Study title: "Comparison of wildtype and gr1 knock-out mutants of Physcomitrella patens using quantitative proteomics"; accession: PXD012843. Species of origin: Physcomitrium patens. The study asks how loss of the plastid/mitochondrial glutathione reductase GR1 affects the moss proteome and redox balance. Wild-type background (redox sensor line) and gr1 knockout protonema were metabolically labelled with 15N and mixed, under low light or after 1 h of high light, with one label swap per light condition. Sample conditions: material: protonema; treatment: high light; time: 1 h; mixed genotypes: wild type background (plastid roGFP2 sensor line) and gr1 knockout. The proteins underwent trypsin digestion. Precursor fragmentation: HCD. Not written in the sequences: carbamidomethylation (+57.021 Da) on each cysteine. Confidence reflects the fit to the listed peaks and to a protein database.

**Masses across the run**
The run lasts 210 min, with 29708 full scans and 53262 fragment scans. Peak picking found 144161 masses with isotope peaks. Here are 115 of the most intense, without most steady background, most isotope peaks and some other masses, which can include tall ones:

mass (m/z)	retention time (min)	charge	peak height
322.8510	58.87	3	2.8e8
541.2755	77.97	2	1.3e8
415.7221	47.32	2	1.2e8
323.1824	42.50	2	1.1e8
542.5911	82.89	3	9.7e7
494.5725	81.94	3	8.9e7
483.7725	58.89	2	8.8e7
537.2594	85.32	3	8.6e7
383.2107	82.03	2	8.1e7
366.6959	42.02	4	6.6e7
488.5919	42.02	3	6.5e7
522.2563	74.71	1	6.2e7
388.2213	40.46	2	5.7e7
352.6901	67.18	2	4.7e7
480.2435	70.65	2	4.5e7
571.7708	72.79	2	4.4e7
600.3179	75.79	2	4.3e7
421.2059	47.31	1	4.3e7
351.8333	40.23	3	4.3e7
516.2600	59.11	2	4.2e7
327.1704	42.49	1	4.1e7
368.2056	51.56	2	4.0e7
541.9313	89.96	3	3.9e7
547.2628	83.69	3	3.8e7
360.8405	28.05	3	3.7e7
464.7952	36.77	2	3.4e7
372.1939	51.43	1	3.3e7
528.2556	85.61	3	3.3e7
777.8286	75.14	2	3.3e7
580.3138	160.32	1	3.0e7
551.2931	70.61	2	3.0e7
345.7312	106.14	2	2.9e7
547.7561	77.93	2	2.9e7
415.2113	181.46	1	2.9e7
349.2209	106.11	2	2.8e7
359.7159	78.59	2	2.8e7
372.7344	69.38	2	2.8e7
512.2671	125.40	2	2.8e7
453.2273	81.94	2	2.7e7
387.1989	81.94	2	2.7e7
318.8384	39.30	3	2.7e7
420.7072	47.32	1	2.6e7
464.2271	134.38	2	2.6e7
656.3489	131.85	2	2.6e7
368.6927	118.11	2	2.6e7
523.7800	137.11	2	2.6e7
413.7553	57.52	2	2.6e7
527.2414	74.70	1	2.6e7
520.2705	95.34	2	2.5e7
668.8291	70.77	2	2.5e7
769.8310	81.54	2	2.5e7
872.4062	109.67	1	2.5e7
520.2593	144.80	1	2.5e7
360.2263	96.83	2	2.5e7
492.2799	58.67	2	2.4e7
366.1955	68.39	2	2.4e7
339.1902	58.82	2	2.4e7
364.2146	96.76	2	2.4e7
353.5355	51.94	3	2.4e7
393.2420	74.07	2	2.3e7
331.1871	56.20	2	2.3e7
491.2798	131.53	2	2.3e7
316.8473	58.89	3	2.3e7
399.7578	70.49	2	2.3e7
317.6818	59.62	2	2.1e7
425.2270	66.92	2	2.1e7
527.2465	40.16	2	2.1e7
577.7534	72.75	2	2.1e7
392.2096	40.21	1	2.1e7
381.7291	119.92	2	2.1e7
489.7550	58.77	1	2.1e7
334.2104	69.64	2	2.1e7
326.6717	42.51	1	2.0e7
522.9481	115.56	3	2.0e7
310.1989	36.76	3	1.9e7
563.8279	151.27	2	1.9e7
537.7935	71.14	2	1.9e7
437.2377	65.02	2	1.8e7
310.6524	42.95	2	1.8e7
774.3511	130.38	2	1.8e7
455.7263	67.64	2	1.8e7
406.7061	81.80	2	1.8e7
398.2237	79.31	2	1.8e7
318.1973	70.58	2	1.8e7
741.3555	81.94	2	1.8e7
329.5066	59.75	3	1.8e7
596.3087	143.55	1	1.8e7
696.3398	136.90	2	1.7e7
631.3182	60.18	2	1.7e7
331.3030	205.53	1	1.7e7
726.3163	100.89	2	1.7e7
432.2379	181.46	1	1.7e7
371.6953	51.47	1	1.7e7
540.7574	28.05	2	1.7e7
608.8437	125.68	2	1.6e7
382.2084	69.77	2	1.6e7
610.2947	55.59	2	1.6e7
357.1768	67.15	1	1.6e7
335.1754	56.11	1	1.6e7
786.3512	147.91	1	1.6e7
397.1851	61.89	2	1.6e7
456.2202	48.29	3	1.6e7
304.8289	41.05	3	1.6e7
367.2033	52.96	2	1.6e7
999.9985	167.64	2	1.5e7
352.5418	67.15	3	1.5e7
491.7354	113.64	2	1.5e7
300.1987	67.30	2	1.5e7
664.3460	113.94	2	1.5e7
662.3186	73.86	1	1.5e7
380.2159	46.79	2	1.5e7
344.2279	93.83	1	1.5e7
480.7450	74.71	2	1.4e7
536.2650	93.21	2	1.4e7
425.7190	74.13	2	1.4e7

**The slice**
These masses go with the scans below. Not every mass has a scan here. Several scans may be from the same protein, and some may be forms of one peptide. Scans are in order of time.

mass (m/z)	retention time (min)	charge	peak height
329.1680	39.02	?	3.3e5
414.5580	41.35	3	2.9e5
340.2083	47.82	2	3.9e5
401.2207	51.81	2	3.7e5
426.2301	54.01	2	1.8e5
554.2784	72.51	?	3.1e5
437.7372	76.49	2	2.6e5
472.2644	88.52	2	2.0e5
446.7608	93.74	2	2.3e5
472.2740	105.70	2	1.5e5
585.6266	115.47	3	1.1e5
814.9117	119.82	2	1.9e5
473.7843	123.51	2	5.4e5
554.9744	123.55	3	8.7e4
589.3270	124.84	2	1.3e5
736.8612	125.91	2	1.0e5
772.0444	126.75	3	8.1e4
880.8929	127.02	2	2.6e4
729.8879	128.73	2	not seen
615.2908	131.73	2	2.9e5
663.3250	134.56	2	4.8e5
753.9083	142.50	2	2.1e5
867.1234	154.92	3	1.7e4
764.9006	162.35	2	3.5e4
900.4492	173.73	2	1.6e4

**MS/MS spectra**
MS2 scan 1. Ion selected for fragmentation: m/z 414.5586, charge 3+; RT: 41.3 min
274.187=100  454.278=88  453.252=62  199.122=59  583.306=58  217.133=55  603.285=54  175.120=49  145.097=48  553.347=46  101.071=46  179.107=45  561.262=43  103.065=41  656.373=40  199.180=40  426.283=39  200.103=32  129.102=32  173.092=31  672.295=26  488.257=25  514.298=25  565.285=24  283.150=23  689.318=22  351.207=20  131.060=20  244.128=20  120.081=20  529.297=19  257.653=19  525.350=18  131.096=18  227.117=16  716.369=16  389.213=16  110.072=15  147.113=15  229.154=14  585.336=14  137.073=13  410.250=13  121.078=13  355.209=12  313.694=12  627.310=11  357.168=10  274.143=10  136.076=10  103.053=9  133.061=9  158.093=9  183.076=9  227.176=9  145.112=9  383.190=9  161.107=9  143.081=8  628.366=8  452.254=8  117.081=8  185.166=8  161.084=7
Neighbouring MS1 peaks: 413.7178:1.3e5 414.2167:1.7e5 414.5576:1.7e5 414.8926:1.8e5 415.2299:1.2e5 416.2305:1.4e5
Matched peaks: y1+ (175.12) | y2+ (274.19) | y3+ (389.21) | y5+ (561.26) | y6+ (689.32) | b3+ (355.21) | b4+ (454.28) | b5+ (553.35) | y1-NH3+ (158.09) | y6-NH3+ (672.30) | a4+ (426.28) | a5+ (525.35) | imm Q (101.07)
ID: RPTVVQGDDVR [99%]

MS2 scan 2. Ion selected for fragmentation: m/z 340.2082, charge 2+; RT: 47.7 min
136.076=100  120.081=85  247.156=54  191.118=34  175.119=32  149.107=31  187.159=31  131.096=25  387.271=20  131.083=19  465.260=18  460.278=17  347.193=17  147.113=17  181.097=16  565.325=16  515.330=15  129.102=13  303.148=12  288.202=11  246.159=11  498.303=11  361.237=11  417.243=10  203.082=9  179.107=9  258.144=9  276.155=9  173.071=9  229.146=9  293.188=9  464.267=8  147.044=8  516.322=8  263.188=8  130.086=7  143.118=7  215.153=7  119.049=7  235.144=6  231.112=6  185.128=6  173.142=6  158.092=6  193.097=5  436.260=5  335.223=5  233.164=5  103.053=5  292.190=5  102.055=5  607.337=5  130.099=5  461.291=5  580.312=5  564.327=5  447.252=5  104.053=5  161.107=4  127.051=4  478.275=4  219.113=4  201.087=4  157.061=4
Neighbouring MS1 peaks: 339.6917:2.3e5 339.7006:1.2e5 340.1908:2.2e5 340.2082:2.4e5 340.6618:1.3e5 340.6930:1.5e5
Matched peaks: -
ID: unidentified

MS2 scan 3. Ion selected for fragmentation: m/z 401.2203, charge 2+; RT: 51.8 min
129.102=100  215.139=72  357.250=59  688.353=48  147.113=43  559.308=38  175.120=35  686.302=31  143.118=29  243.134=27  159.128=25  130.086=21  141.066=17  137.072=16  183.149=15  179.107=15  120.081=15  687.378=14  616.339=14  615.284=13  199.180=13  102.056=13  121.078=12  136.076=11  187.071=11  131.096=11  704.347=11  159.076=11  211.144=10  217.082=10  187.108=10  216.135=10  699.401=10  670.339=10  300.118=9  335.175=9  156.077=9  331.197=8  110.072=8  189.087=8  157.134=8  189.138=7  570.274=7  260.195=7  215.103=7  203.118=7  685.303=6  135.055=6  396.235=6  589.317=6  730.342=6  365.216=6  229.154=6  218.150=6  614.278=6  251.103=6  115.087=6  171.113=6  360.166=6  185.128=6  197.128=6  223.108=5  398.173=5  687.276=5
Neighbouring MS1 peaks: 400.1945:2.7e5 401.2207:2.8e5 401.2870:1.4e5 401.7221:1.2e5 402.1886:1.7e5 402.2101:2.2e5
Matched peaks: y1+ (147.11) | y2+ (260.20) | y3+ (357.25) | y5+ (559.31) | y6+ (688.35) | b2+ (243.13) | y1-H2O+ (129.10) | y1-NH3+ (130.09) | y6-H2O+ (670.34) | a2+ (215.14) | SDP internal (300.12) | imm E (102.06)
ID: LESDPIK [99%]

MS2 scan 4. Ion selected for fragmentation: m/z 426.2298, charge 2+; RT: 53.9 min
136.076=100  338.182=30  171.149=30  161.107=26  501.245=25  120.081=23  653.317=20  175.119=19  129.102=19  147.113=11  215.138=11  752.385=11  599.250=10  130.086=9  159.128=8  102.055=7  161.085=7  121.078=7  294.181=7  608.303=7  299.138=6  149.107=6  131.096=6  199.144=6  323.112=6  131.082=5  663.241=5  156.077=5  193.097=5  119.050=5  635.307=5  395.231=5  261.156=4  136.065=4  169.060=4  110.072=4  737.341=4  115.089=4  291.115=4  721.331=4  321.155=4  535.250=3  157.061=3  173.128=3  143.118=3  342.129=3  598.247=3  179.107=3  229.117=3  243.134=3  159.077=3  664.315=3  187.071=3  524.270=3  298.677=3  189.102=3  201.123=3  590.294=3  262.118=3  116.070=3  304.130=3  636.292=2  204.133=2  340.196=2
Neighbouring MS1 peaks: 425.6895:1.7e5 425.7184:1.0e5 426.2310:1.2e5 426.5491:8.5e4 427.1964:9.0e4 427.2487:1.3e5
Matched peaks: y1+ (147.11) | y2+ (294.18) | y3+ (395.23) | y4+ (524.27) | y5+ (653.32) | y6+ (752.39) | b2+ (199.14) | y1-H2O+ (129.10) | y1-NH3+ (130.09) | y5-H2O+ (635.31) | y5-NH3+ (636.29) | a2+ (171.15) | imm E (102.06) | imm F (120.08)
ID: VVEETFK [99%]

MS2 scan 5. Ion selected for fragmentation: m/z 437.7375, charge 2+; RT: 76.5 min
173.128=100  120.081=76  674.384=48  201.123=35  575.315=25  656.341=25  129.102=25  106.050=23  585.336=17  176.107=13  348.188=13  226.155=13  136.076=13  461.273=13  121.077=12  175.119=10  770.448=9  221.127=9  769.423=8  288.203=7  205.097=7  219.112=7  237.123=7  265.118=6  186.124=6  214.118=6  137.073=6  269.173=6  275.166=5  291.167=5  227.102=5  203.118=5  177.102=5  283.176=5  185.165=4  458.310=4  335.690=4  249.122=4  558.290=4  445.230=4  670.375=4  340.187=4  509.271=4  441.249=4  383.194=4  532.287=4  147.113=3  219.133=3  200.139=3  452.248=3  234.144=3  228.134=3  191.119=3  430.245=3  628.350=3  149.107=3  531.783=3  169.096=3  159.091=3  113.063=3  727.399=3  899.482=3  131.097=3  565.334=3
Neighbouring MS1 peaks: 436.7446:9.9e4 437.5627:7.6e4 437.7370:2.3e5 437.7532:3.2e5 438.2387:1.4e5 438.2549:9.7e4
Matched peaks: y1+ (106.05) | y2+ (219.13) | y4+ (445.23) | y6+ (670.38) | y6++ (335.69) | y7+ (727.40) | b2+ (205.10) | b4+ (430.25) | b6+ (656.34) | b7+ (769.42) | y2-H2O+ (201.12) | a2+ (177.10) | a6+ (628.35) | GPK internal (283.18) | PEI internal (340.19) | PKPE internal (452.25) | PKPEI internal (565.33) | imm F (120.08)
ID: FGPKPEIS [95%]

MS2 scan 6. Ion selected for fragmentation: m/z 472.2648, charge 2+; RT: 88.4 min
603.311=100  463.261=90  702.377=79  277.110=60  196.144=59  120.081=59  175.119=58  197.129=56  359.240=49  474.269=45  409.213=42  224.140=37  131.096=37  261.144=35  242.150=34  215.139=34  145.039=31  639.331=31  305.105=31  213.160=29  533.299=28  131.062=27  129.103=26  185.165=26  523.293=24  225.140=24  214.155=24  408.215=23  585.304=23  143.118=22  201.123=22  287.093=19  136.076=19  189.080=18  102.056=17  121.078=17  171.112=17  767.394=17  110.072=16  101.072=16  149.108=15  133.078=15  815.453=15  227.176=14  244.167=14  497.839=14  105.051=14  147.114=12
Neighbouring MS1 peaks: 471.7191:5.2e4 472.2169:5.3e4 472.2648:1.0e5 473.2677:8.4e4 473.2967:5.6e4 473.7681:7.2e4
Matched peaks: y1+ (175.12) | y3+ (359.24) | y4+ (474.27) | y5+ (603.31) | y6+ (702.38) | y7+ (815.45) | b2+ (242.15) | y5-H2O+ (585.30) | b2-H2O+ (224.14) | a1+ (101.07) | a2+ (214.16) | parent-H2O++ (463.26) | imm E (102.06)
ID: QLVEDLAR [99%]

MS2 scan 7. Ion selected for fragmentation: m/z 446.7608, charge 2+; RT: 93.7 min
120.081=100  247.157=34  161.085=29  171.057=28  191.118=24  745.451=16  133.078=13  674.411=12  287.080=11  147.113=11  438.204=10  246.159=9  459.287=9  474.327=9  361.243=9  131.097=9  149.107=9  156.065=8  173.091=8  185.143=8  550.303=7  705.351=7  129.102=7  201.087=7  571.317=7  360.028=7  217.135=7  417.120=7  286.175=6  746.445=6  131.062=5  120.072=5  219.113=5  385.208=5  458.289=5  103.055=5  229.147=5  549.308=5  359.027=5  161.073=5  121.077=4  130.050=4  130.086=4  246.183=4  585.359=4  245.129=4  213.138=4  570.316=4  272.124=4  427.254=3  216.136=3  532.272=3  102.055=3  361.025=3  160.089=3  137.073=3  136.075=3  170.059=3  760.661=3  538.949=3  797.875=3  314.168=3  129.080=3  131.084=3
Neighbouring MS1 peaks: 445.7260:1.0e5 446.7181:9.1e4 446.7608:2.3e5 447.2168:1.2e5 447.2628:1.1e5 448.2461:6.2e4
Matched peaks: y1+ (147.11) | y3+ (361.24) | y4+ (474.33) | b2+ (201.09) | b5+ (532.27) | y1-H2O+ (129.10) | y1-NH3+ (130.09) | y6-H2O+ (674.41) | y7-H2O+ (745.45) | y7-NH3+ (746.45) | a1+ (102.06) | a2+ (173.09) | imm F (120.08)
ID: EAFALLTK [35%]

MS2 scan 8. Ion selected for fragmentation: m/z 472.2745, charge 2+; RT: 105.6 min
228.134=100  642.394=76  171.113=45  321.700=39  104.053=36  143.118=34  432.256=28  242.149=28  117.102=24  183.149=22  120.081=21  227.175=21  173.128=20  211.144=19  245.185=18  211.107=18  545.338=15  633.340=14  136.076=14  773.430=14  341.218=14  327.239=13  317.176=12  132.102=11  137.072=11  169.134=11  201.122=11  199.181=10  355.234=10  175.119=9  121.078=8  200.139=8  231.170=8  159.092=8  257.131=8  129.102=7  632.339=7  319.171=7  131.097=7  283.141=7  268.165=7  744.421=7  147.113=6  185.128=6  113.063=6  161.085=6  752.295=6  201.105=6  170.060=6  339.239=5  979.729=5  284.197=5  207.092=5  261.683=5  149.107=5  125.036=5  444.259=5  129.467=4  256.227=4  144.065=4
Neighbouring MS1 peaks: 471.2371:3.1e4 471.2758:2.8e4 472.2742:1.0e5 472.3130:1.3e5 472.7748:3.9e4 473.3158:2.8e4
Matched peaks: y1+ (175.12) | y3+ (319.17) | y4+ (432.26) | y5+ (545.34) | y6+ (642.39) | y6++ (321.70) | y7+ (773.43) | b2+ (171.11) | a2+ (143.12) | imm M (104.05)
ID: AVMPIISGR [99%]

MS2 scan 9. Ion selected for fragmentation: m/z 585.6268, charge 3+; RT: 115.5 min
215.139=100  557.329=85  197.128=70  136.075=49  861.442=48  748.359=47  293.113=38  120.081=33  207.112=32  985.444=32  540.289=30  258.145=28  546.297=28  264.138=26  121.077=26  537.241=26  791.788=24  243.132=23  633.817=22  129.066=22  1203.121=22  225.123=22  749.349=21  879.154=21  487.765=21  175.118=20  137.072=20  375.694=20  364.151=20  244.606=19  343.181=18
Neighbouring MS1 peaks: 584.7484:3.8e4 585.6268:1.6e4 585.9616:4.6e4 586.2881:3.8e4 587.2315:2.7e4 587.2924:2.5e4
Matched peaks: y1+ (175.12) | y4+ (546.30) | y6+ (748.36) | y7+ (861.44) | y8++ (487.77) | y10++ (633.82) | b2+ (243.13) | b2-H2O+ (225.12) | a2+ (215.14) | AYE internal (364.15) | imm Y (136.08)
ID: EISSAYEILSDDQKR as its M+1 isotope [99%]

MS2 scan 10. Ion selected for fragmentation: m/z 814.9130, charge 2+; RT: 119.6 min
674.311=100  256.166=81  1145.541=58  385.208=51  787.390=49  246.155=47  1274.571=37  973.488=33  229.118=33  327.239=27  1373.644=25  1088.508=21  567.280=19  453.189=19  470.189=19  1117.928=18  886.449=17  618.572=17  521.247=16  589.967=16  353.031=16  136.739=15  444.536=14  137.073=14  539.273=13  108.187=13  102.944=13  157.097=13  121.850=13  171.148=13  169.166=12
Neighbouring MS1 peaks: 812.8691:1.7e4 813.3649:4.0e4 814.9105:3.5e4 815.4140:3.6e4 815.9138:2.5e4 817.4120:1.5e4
Matched peaks: y2+ (246.16) | y6+ (674.31) | y7+ (787.39) | y8+ (886.45) | y9+ (973.49) | y10+ (1088.51) | y11+ (1145.54) | y12+ (1274.57) | y13+ (1373.64) | b2+ (157.10) | b3+ (256.17) | VE internal (229.12) | GVVE internal (385.21)
ID: VGVVEGDSVLPESDAR [99%]

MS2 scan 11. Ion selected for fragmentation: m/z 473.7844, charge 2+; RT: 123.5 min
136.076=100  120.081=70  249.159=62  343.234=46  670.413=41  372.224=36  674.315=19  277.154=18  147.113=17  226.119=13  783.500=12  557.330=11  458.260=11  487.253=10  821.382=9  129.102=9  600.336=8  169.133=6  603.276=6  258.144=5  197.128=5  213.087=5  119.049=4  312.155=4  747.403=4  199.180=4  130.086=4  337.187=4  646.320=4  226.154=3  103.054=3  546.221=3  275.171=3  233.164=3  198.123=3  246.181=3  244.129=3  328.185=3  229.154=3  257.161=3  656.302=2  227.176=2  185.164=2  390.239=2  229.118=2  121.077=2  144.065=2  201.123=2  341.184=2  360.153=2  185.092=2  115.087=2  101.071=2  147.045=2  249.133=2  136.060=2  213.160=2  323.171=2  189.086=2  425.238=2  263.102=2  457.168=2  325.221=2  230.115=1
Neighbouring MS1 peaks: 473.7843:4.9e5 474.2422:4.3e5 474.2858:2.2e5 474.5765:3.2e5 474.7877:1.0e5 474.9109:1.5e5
Matched peaks: y1+ (147.11) | y2+ (246.18) | y3+ (343.23) | y4+ (458.26) | y5+ (557.33) | y6+ (670.41) | y7+ (783.50) | b2+ (277.15) | b3+ (390.24) | y1-H2O+ (129.10) | y1-NH3+ (130.09) | y2-NH3+ (229.15) | y3-H2O+ (325.22) | b3-H2O+ (372.22) | a2+ (249.16) | PV-CO internal (169.13) | DP-CO internal (185.09) | LV-CO internal (185.16) | PV internal (197.13) | LL-CO internal (199.18) | DP internal (213.09) | LV internal (213.16) | LL internal (227.18) | VDP internal (312.16) | LVD internal (328.19) | LVDP internal (425.24) | imm Y (136.08)
ID: YLLVDPVK [99%]
Probably co-isolated: KPDFDAFIDPQK [z=3] - b2+ (226.15) | y2+ (275.17) | b3+ (341.18) | y4+ (487.25) | y5+ (600.34) | b5+ (603.28) | b6+ (674.32) | y6+ (747.40) | b7+ (821.38)

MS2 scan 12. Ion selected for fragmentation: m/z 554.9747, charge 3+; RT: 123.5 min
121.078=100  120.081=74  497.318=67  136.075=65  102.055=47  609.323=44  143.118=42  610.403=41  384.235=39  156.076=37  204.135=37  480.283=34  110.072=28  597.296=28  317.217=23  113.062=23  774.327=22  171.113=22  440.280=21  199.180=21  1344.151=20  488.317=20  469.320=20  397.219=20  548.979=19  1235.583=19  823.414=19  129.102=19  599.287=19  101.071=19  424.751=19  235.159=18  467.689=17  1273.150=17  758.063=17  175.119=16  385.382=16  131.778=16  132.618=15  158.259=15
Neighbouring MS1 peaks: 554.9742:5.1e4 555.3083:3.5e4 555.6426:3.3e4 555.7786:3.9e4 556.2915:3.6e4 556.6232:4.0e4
Matched peaks: y2+ (204.14) | y3+ (317.22) | y4+ (480.28) | y5+ (609.32) | y7+ (823.41) | b3+ (384.24) | b4+ (497.32) | b5+ (610.40) | y1-H2O+ (129.10) | a4+ (469.32) | imm Q (101.07) | imm E (102.06) | imm Y (136.08)
ID: RQVILTEDVEYLGK [99%]

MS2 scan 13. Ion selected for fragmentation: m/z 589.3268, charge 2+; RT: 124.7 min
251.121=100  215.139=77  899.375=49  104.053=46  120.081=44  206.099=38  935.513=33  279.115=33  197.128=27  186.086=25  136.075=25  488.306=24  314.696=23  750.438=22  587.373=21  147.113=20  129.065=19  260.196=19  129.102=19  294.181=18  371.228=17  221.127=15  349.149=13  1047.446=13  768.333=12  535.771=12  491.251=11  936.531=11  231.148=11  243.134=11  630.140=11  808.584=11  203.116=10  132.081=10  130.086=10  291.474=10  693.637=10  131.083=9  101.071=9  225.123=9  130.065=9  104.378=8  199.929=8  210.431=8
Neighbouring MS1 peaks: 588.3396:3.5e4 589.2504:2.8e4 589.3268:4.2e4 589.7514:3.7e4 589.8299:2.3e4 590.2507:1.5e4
Matched peaks: y1+ (147.11) | y2+ (260.20) | y4+ (488.31) | y5+ (587.37) | y6+ (750.44) | y8+ (935.51) | b2+ (243.13) | y1-H2O+ (129.10) | y1-NH3+ (130.09) | y3-H2O+ (371.23) | b2-H2O+ (225.12) | a2+ (215.14) | GQY internal (349.15) | YVVE internal (491.25) | imm Q (101.07) | imm Y (136.08)
ID: EIGQYVVEIK [99%]

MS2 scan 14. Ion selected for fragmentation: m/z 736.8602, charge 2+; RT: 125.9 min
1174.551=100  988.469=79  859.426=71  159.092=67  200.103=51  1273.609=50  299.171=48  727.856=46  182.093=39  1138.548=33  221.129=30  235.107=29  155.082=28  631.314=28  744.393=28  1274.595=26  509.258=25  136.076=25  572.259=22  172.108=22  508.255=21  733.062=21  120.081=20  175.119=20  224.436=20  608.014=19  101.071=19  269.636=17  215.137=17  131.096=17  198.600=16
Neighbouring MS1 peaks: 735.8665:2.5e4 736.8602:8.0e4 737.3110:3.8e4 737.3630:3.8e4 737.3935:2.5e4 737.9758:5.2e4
Matched peaks: y1+ (175.12) | y5+ (631.31) | y6+ (744.39) | y7+ (859.43) | y8+ (988.47) | y9+ (1174.55) | y10+ (1273.61) | b2+ (200.10) | b3+ (299.17) | b2-H2O+ (182.09) | a1+ (101.07) | a2+ (172.11) | parent-H2O++ (727.86) | imm W (159.09)
ID: QAVWEDLQEQAR [99%]

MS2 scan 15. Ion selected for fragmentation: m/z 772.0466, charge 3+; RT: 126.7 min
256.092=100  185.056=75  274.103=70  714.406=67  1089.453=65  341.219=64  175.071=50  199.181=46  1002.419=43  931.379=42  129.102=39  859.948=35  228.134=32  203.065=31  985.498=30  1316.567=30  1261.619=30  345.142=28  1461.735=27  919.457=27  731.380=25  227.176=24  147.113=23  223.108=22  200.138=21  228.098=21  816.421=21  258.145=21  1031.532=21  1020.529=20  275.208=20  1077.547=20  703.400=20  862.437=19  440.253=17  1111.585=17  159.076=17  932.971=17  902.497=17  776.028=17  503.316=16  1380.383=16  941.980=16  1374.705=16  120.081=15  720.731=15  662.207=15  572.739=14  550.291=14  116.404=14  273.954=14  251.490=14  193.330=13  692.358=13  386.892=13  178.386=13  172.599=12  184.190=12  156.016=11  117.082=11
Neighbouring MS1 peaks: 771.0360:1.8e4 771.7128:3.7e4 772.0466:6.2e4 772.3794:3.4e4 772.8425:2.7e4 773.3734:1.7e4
Matched peaks: y1+ (147.11) | y2+ (275.21) | y4+ (503.32) | y6+ (703.40) | y8+ (902.50) | y9+ (1031.53) | y11+ (1261.62) | y12+ (1374.71) | y13+ (1461.74) | y13++ (731.38) | y15++ (816.42) | y16++ (859.95) | y19++ (1020.53) | b2+ (203.07) | b3+ (274.10) | b4+ (345.14) | y1-H2O+ (129.10) | y17-NH3++ (932.97) | b2-H2O+ (185.06) | b3-H2O+ (256.09) | a2+ (175.07) | SA internal (159.08) | SGI internal (258.15)
ID: DSAASYSGISLTEEAQAEDIKK as its M+1 isotope [99%]

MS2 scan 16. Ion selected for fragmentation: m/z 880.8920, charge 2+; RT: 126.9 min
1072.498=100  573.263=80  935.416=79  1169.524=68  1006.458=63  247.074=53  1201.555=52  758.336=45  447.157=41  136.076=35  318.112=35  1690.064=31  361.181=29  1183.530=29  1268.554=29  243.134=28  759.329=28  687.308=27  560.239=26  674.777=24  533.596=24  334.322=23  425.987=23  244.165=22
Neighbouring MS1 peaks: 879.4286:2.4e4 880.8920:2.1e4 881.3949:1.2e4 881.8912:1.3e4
Matched peaks: y3+ (361.18) | y5+ (573.26) | y6+ (687.31) | y7+ (758.34) | y11+ (1072.50) | y12+ (1201.56) | b2+ (247.07) | b3+ (318.11) | b4+ (447.16) | b5+ (560.24) | y12-H2O+ (1183.53) | b13-NH3+ (1268.55) | EL internal (243.13)
ID: DMAELEGGSIANPDEGR [99%]

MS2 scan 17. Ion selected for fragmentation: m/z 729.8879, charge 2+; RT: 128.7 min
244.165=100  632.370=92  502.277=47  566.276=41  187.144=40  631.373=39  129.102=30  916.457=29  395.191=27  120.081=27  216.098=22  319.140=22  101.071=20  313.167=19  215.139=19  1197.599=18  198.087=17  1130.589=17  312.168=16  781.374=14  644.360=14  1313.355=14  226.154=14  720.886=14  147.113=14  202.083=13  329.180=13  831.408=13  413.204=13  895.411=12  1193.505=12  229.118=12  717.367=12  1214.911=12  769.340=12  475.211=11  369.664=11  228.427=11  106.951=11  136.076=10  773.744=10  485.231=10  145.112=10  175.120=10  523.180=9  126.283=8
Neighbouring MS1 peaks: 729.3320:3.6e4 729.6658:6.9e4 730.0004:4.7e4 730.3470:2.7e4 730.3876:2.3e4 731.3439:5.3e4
Matched peaks: y1+ (147.11) | y2+ (244.17) | y8+ (916.46) | y10+ (1130.59) | b2+ (216.10) | b3+ (329.18) | b6+ (644.36) | y1-H2O+ (129.10) | y2-H2O+ (226.15) | b2-H2O+ (198.09) | b4-NH3+ (413.20) | b11-H2O+ (1197.60) | a1+ (101.07) | parent-H2O++ (720.89)
ID: QSITLTVEEVDPK [99%]

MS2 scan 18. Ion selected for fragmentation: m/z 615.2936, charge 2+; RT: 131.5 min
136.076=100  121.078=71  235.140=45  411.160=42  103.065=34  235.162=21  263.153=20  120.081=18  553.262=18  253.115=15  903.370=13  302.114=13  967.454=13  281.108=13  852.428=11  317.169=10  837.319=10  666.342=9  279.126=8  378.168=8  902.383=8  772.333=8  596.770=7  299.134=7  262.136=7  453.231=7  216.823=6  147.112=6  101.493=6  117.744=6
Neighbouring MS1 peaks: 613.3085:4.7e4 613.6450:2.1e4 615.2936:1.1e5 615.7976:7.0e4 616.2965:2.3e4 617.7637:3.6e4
Matched peaks: y1+ (147.11) | y2+ (262.14) | y4+ (553.26) | y5+ (666.34) | y6+ (852.43) | y7+ (967.45) | b3+ (378.17) | a2+ (235.14) | imm Y (136.08)
ID: YVDWLYQDK [99%]

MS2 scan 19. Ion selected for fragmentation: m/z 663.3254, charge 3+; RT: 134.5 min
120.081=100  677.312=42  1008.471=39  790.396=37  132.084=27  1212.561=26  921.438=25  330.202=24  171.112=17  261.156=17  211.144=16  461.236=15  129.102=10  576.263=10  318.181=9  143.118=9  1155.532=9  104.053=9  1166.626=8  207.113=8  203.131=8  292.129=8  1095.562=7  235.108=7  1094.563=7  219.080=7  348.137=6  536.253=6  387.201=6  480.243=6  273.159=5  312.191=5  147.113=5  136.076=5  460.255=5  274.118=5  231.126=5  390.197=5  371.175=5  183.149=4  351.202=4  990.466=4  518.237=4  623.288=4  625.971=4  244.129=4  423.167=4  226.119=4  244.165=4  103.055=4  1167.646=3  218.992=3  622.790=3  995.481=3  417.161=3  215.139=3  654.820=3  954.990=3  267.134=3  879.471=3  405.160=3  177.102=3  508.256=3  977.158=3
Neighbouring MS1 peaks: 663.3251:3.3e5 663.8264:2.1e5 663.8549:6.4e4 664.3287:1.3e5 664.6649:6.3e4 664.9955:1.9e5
Matched peaks: y1+ (147.11) | y2+ (261.16) | y3+ (390.20) | y4+ (461.24) | b2+ (215.14) | y1-H2O+ (129.10) | y2-NH3+ (244.13) | y10-H2O+ (1094.56) | imm M (104.05) | imm F (120.08) | imm Y (136.08) | y10-H2O+ M+1 (1095.56)
ID: TLHDNFM[Oxidation]YAKAAFAENK as its M+1 isotope [45%]

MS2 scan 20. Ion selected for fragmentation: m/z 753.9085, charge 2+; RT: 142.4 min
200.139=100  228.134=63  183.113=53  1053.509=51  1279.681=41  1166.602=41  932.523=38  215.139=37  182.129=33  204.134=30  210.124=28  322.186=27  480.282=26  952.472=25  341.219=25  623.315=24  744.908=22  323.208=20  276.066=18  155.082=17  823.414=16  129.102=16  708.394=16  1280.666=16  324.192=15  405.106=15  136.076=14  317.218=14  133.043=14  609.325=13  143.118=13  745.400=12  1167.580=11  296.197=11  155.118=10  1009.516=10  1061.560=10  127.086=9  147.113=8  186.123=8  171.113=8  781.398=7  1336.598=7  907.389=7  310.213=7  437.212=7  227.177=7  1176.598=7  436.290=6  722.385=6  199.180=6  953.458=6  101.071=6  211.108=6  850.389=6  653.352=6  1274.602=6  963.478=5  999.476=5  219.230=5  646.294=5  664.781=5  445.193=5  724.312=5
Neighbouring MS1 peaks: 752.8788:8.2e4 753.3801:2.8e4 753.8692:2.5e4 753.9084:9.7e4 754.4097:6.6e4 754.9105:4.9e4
Against scan 12, this peptide measures about 156.10 Da lighter. Recurring here: that scan's y2+, y3+, y4+, y5+ and y7+. Shifted by that mass: that scan's b3+ to 228.13 (b2+ here), b4+ to 341.22 (b3+ here).
Matched peaks: y1+ (147.11) | y2+ (204.13) | y3+ (317.22) | y4+ (480.28) | y5+ (609.33) | y6+ (708.39) | y7+ (823.41) | y8+ (952.47) | y9+ (1053.51) | y10+ (1166.60) | y11+ (1279.68) | b2+ (228.13) | b3+ (341.22) | y1-H2O+ (129.10) | y2-H2O+ (186.12) | b2-H2O+ (210.12) | b2-NH3+ (211.11) | b3-H2O+ (323.21) | b3-NH3+ (324.19) | b4-H2O+ (436.29) | b9-H2O+ (1009.52) | a1+ (101.07) | a2+ (200.14) | parent-H2O++ (744.91) | parent-NH3++ (745.40) | LG-CO internal (143.12) | LG internal (171.11) | IL-CO internal (199.18) | LT internal (215.14) | IL internal (227.18) | TEDV internal (445.19) | imm Y (136.08)
ID: QVILTEDVEYLGK [99%]

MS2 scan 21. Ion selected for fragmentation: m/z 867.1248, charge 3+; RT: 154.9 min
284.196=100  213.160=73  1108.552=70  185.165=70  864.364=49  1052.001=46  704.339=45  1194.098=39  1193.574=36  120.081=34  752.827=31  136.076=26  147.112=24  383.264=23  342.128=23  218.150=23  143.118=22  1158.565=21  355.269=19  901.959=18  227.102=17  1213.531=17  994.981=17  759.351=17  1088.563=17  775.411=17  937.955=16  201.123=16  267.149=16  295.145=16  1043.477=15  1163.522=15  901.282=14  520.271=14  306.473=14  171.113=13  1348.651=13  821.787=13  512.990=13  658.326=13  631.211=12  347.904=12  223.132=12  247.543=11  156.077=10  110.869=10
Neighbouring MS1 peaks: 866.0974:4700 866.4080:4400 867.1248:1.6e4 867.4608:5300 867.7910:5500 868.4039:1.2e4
Matched peaks: y1+ (147.11) | y2+ (218.15) | y7+ (775.41) | y10+ (1088.56) | y16++ (901.96) | y18++ (994.98) | y19++ (1052.00) | y20++ (1108.55) | b2+ (213.16) | b3+ (284.20) | b4+ (383.26) | y2-NH3+ (201.12) | y19-NH3++ (1043.48) | a2+ (185.17) | a4+ (355.27) | AV-CO internal (143.12) | AV internal (171.11)
ID: VLAVLNDASCRDPVEALTVEEVAK as its M+1 isotope [90%]

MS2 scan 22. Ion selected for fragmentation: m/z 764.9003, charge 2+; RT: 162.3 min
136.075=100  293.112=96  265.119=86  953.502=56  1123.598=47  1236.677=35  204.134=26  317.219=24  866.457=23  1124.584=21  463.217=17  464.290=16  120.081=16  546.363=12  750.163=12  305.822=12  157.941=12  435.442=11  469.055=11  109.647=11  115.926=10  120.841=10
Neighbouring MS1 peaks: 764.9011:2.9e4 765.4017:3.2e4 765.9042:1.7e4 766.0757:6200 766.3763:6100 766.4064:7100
Matched peaks: y2+ (204.13) | y3+ (317.22) | y4+ (464.29) | y8+ (866.46) | y9+ (953.50) | y11+ (1123.60) | y12+ (1236.68) | b2+ (293.11) | b4+ (463.22) | a2+ (265.12) | imm F (120.08) | imm Y (136.08)
ID: YELGLSSSDLFLGK [99%]

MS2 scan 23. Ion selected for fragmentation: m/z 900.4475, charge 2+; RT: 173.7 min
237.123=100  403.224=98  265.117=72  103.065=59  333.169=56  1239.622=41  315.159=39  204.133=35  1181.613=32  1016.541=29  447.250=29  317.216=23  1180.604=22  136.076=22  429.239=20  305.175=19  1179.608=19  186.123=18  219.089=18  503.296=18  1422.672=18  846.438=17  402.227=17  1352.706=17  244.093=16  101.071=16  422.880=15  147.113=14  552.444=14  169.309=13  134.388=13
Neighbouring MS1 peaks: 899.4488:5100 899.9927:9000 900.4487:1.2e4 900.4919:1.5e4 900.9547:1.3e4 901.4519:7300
Matched peaks: y1+ (147.11) | y2+ (204.13) | y3+ (317.22) | y4+ (503.30) | y7+ (846.44) | y9+ (1016.54) | y10+ (1179.61) | y12+ (1422.67) | b2+ (265.12) | y2-H2O+ (186.12) | a2+ (237.12) | imm Q (101.07) | imm Y (136.08) | y10+ M+1 (1180.60) | y10+ M+2 (1181.61)
ID: TYLDQYGIDDIWIGK [99%]

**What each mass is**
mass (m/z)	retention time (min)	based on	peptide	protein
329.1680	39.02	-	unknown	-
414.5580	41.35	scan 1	RPTVVQGDDVR	Uncharacterized protein (A0A2K1IP88)
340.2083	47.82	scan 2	unknown	-
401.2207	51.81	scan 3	LESDPIK	Glucose-6-phosphate isomerase (A0A2K1IAL8)
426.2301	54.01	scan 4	VVEETFK	Uncharacterized protein (A0A2K1KUS0)
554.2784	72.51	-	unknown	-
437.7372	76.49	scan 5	FGPKPEIS	Ribophorin II (A0A7I4EE22)
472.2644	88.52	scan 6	QLVEDLAR	Uncharacterized protein (A0A2K1IP88)
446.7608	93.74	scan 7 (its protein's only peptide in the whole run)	EAFALLTK (only a guess)	Pentacotripeptide-repeat region of PRORP domain-containing protein (A0A7I4FNX8), if the peptide is right (rests on one peptide)
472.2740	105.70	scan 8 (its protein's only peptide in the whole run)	AVMPIISGR	RNA helicase (A0A7I4CLT6) (rests on one peptide)
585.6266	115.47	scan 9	EISSAYEILSDDQKR as its M+1 isotope	Uncharacterized protein (A0A2K1IP88)
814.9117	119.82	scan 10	VGVVEGDSVLPESDAR	Ribophorin II (A0A7I4EE22)
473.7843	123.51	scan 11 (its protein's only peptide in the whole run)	YLLVDPVK	Chlorophyll synthase (A0A2K1JLS3) (rests on one peptide)
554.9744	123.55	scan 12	RQVILTEDVEYLGK	Large ribosomal subunit protein bL9c (A0A2K1L6Y2)
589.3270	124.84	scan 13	EIGQYVVEIK	Large ribosomal subunit protein bL9c (A0A2K1L6Y2)
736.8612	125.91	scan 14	QAVWEDLQEQAR	Uncharacterized protein (A0A2K1KUS0)
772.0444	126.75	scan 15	DSAASYSGISLTEEAQAEDIKK as its M+1 isotope	Uncharacterized protein (A0A2K1KUS0)
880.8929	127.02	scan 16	DMAELEGGSIANPDEGR	Glucose-6-phosphate isomerase (A0A2K1IAL8)
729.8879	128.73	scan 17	QSITLTVEEVDPK	Glucose-6-phosphate isomerase (A0A2K1IAL8)
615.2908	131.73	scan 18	YVDWLYQDK	Glucose-6-phosphate isomerase (A0A2K1IAL8)
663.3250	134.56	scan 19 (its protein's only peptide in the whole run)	TLHDNFM[Oxidation]YAKAAFAENK as its M+1 isotope (only a guess)	Long-chain-fatty-acid--CoA ligase (A0A7I4BJK5), if the peptide is right (rests on one peptide)
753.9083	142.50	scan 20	QVILTEDVEYLGK	Large ribosomal subunit protein bL9c (A0A2K1L6Y2)
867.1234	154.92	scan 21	VLAVLNDASCRDPVEALTVEEVAK as its M+1 isotope	Glucose-6-phosphate isomerase (A0A2K1IAL8)
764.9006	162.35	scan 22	YELGLSSSDLFLGK	Ribophorin II (A0A7I4EE22)
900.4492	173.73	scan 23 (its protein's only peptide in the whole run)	TYLDQYGIDDIWIGK	CPS/KS (rests on one peptide)

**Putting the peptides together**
- Scans 1, 6 and 9: 3 peptides of Uncharacterized protein (LOC112275213, A0A2K1IP88). These scans cover residues 178-192, 251-261 and 487-494 of its 566 residues.
- Scans 3, 16, 17, 18 and 21: 5 peptides of Glucose-6-phosphate isomerase (LOC112278436, A0A2K1IAL8). These scans cover residues 99-105, 110-118, 149-165, 512-524 and 571-594 of its 646 residues.
- Scans 4, 14 and 15: 3 peptides of Uncharacterized protein (LOC112279995, A0A2K1KUS0). These scans cover residues 110-131, 226-232 and 691-702 of its 784 residues.
- Scans 5, 10 and 22: 3 peptides of Ribophorin II (LOC112285136, A0A7I4EE22). These scans cover residues 172-185, 218-233 and 354-361 of its 474 residues.
- Scans 12, 13 and 20: 3 peptides of Large ribosomal subunit protein bL9c (PHYPA_000220, A0A2K1L6Y2). These scans cover residues 58-71 and 181-190 of its 206 residues.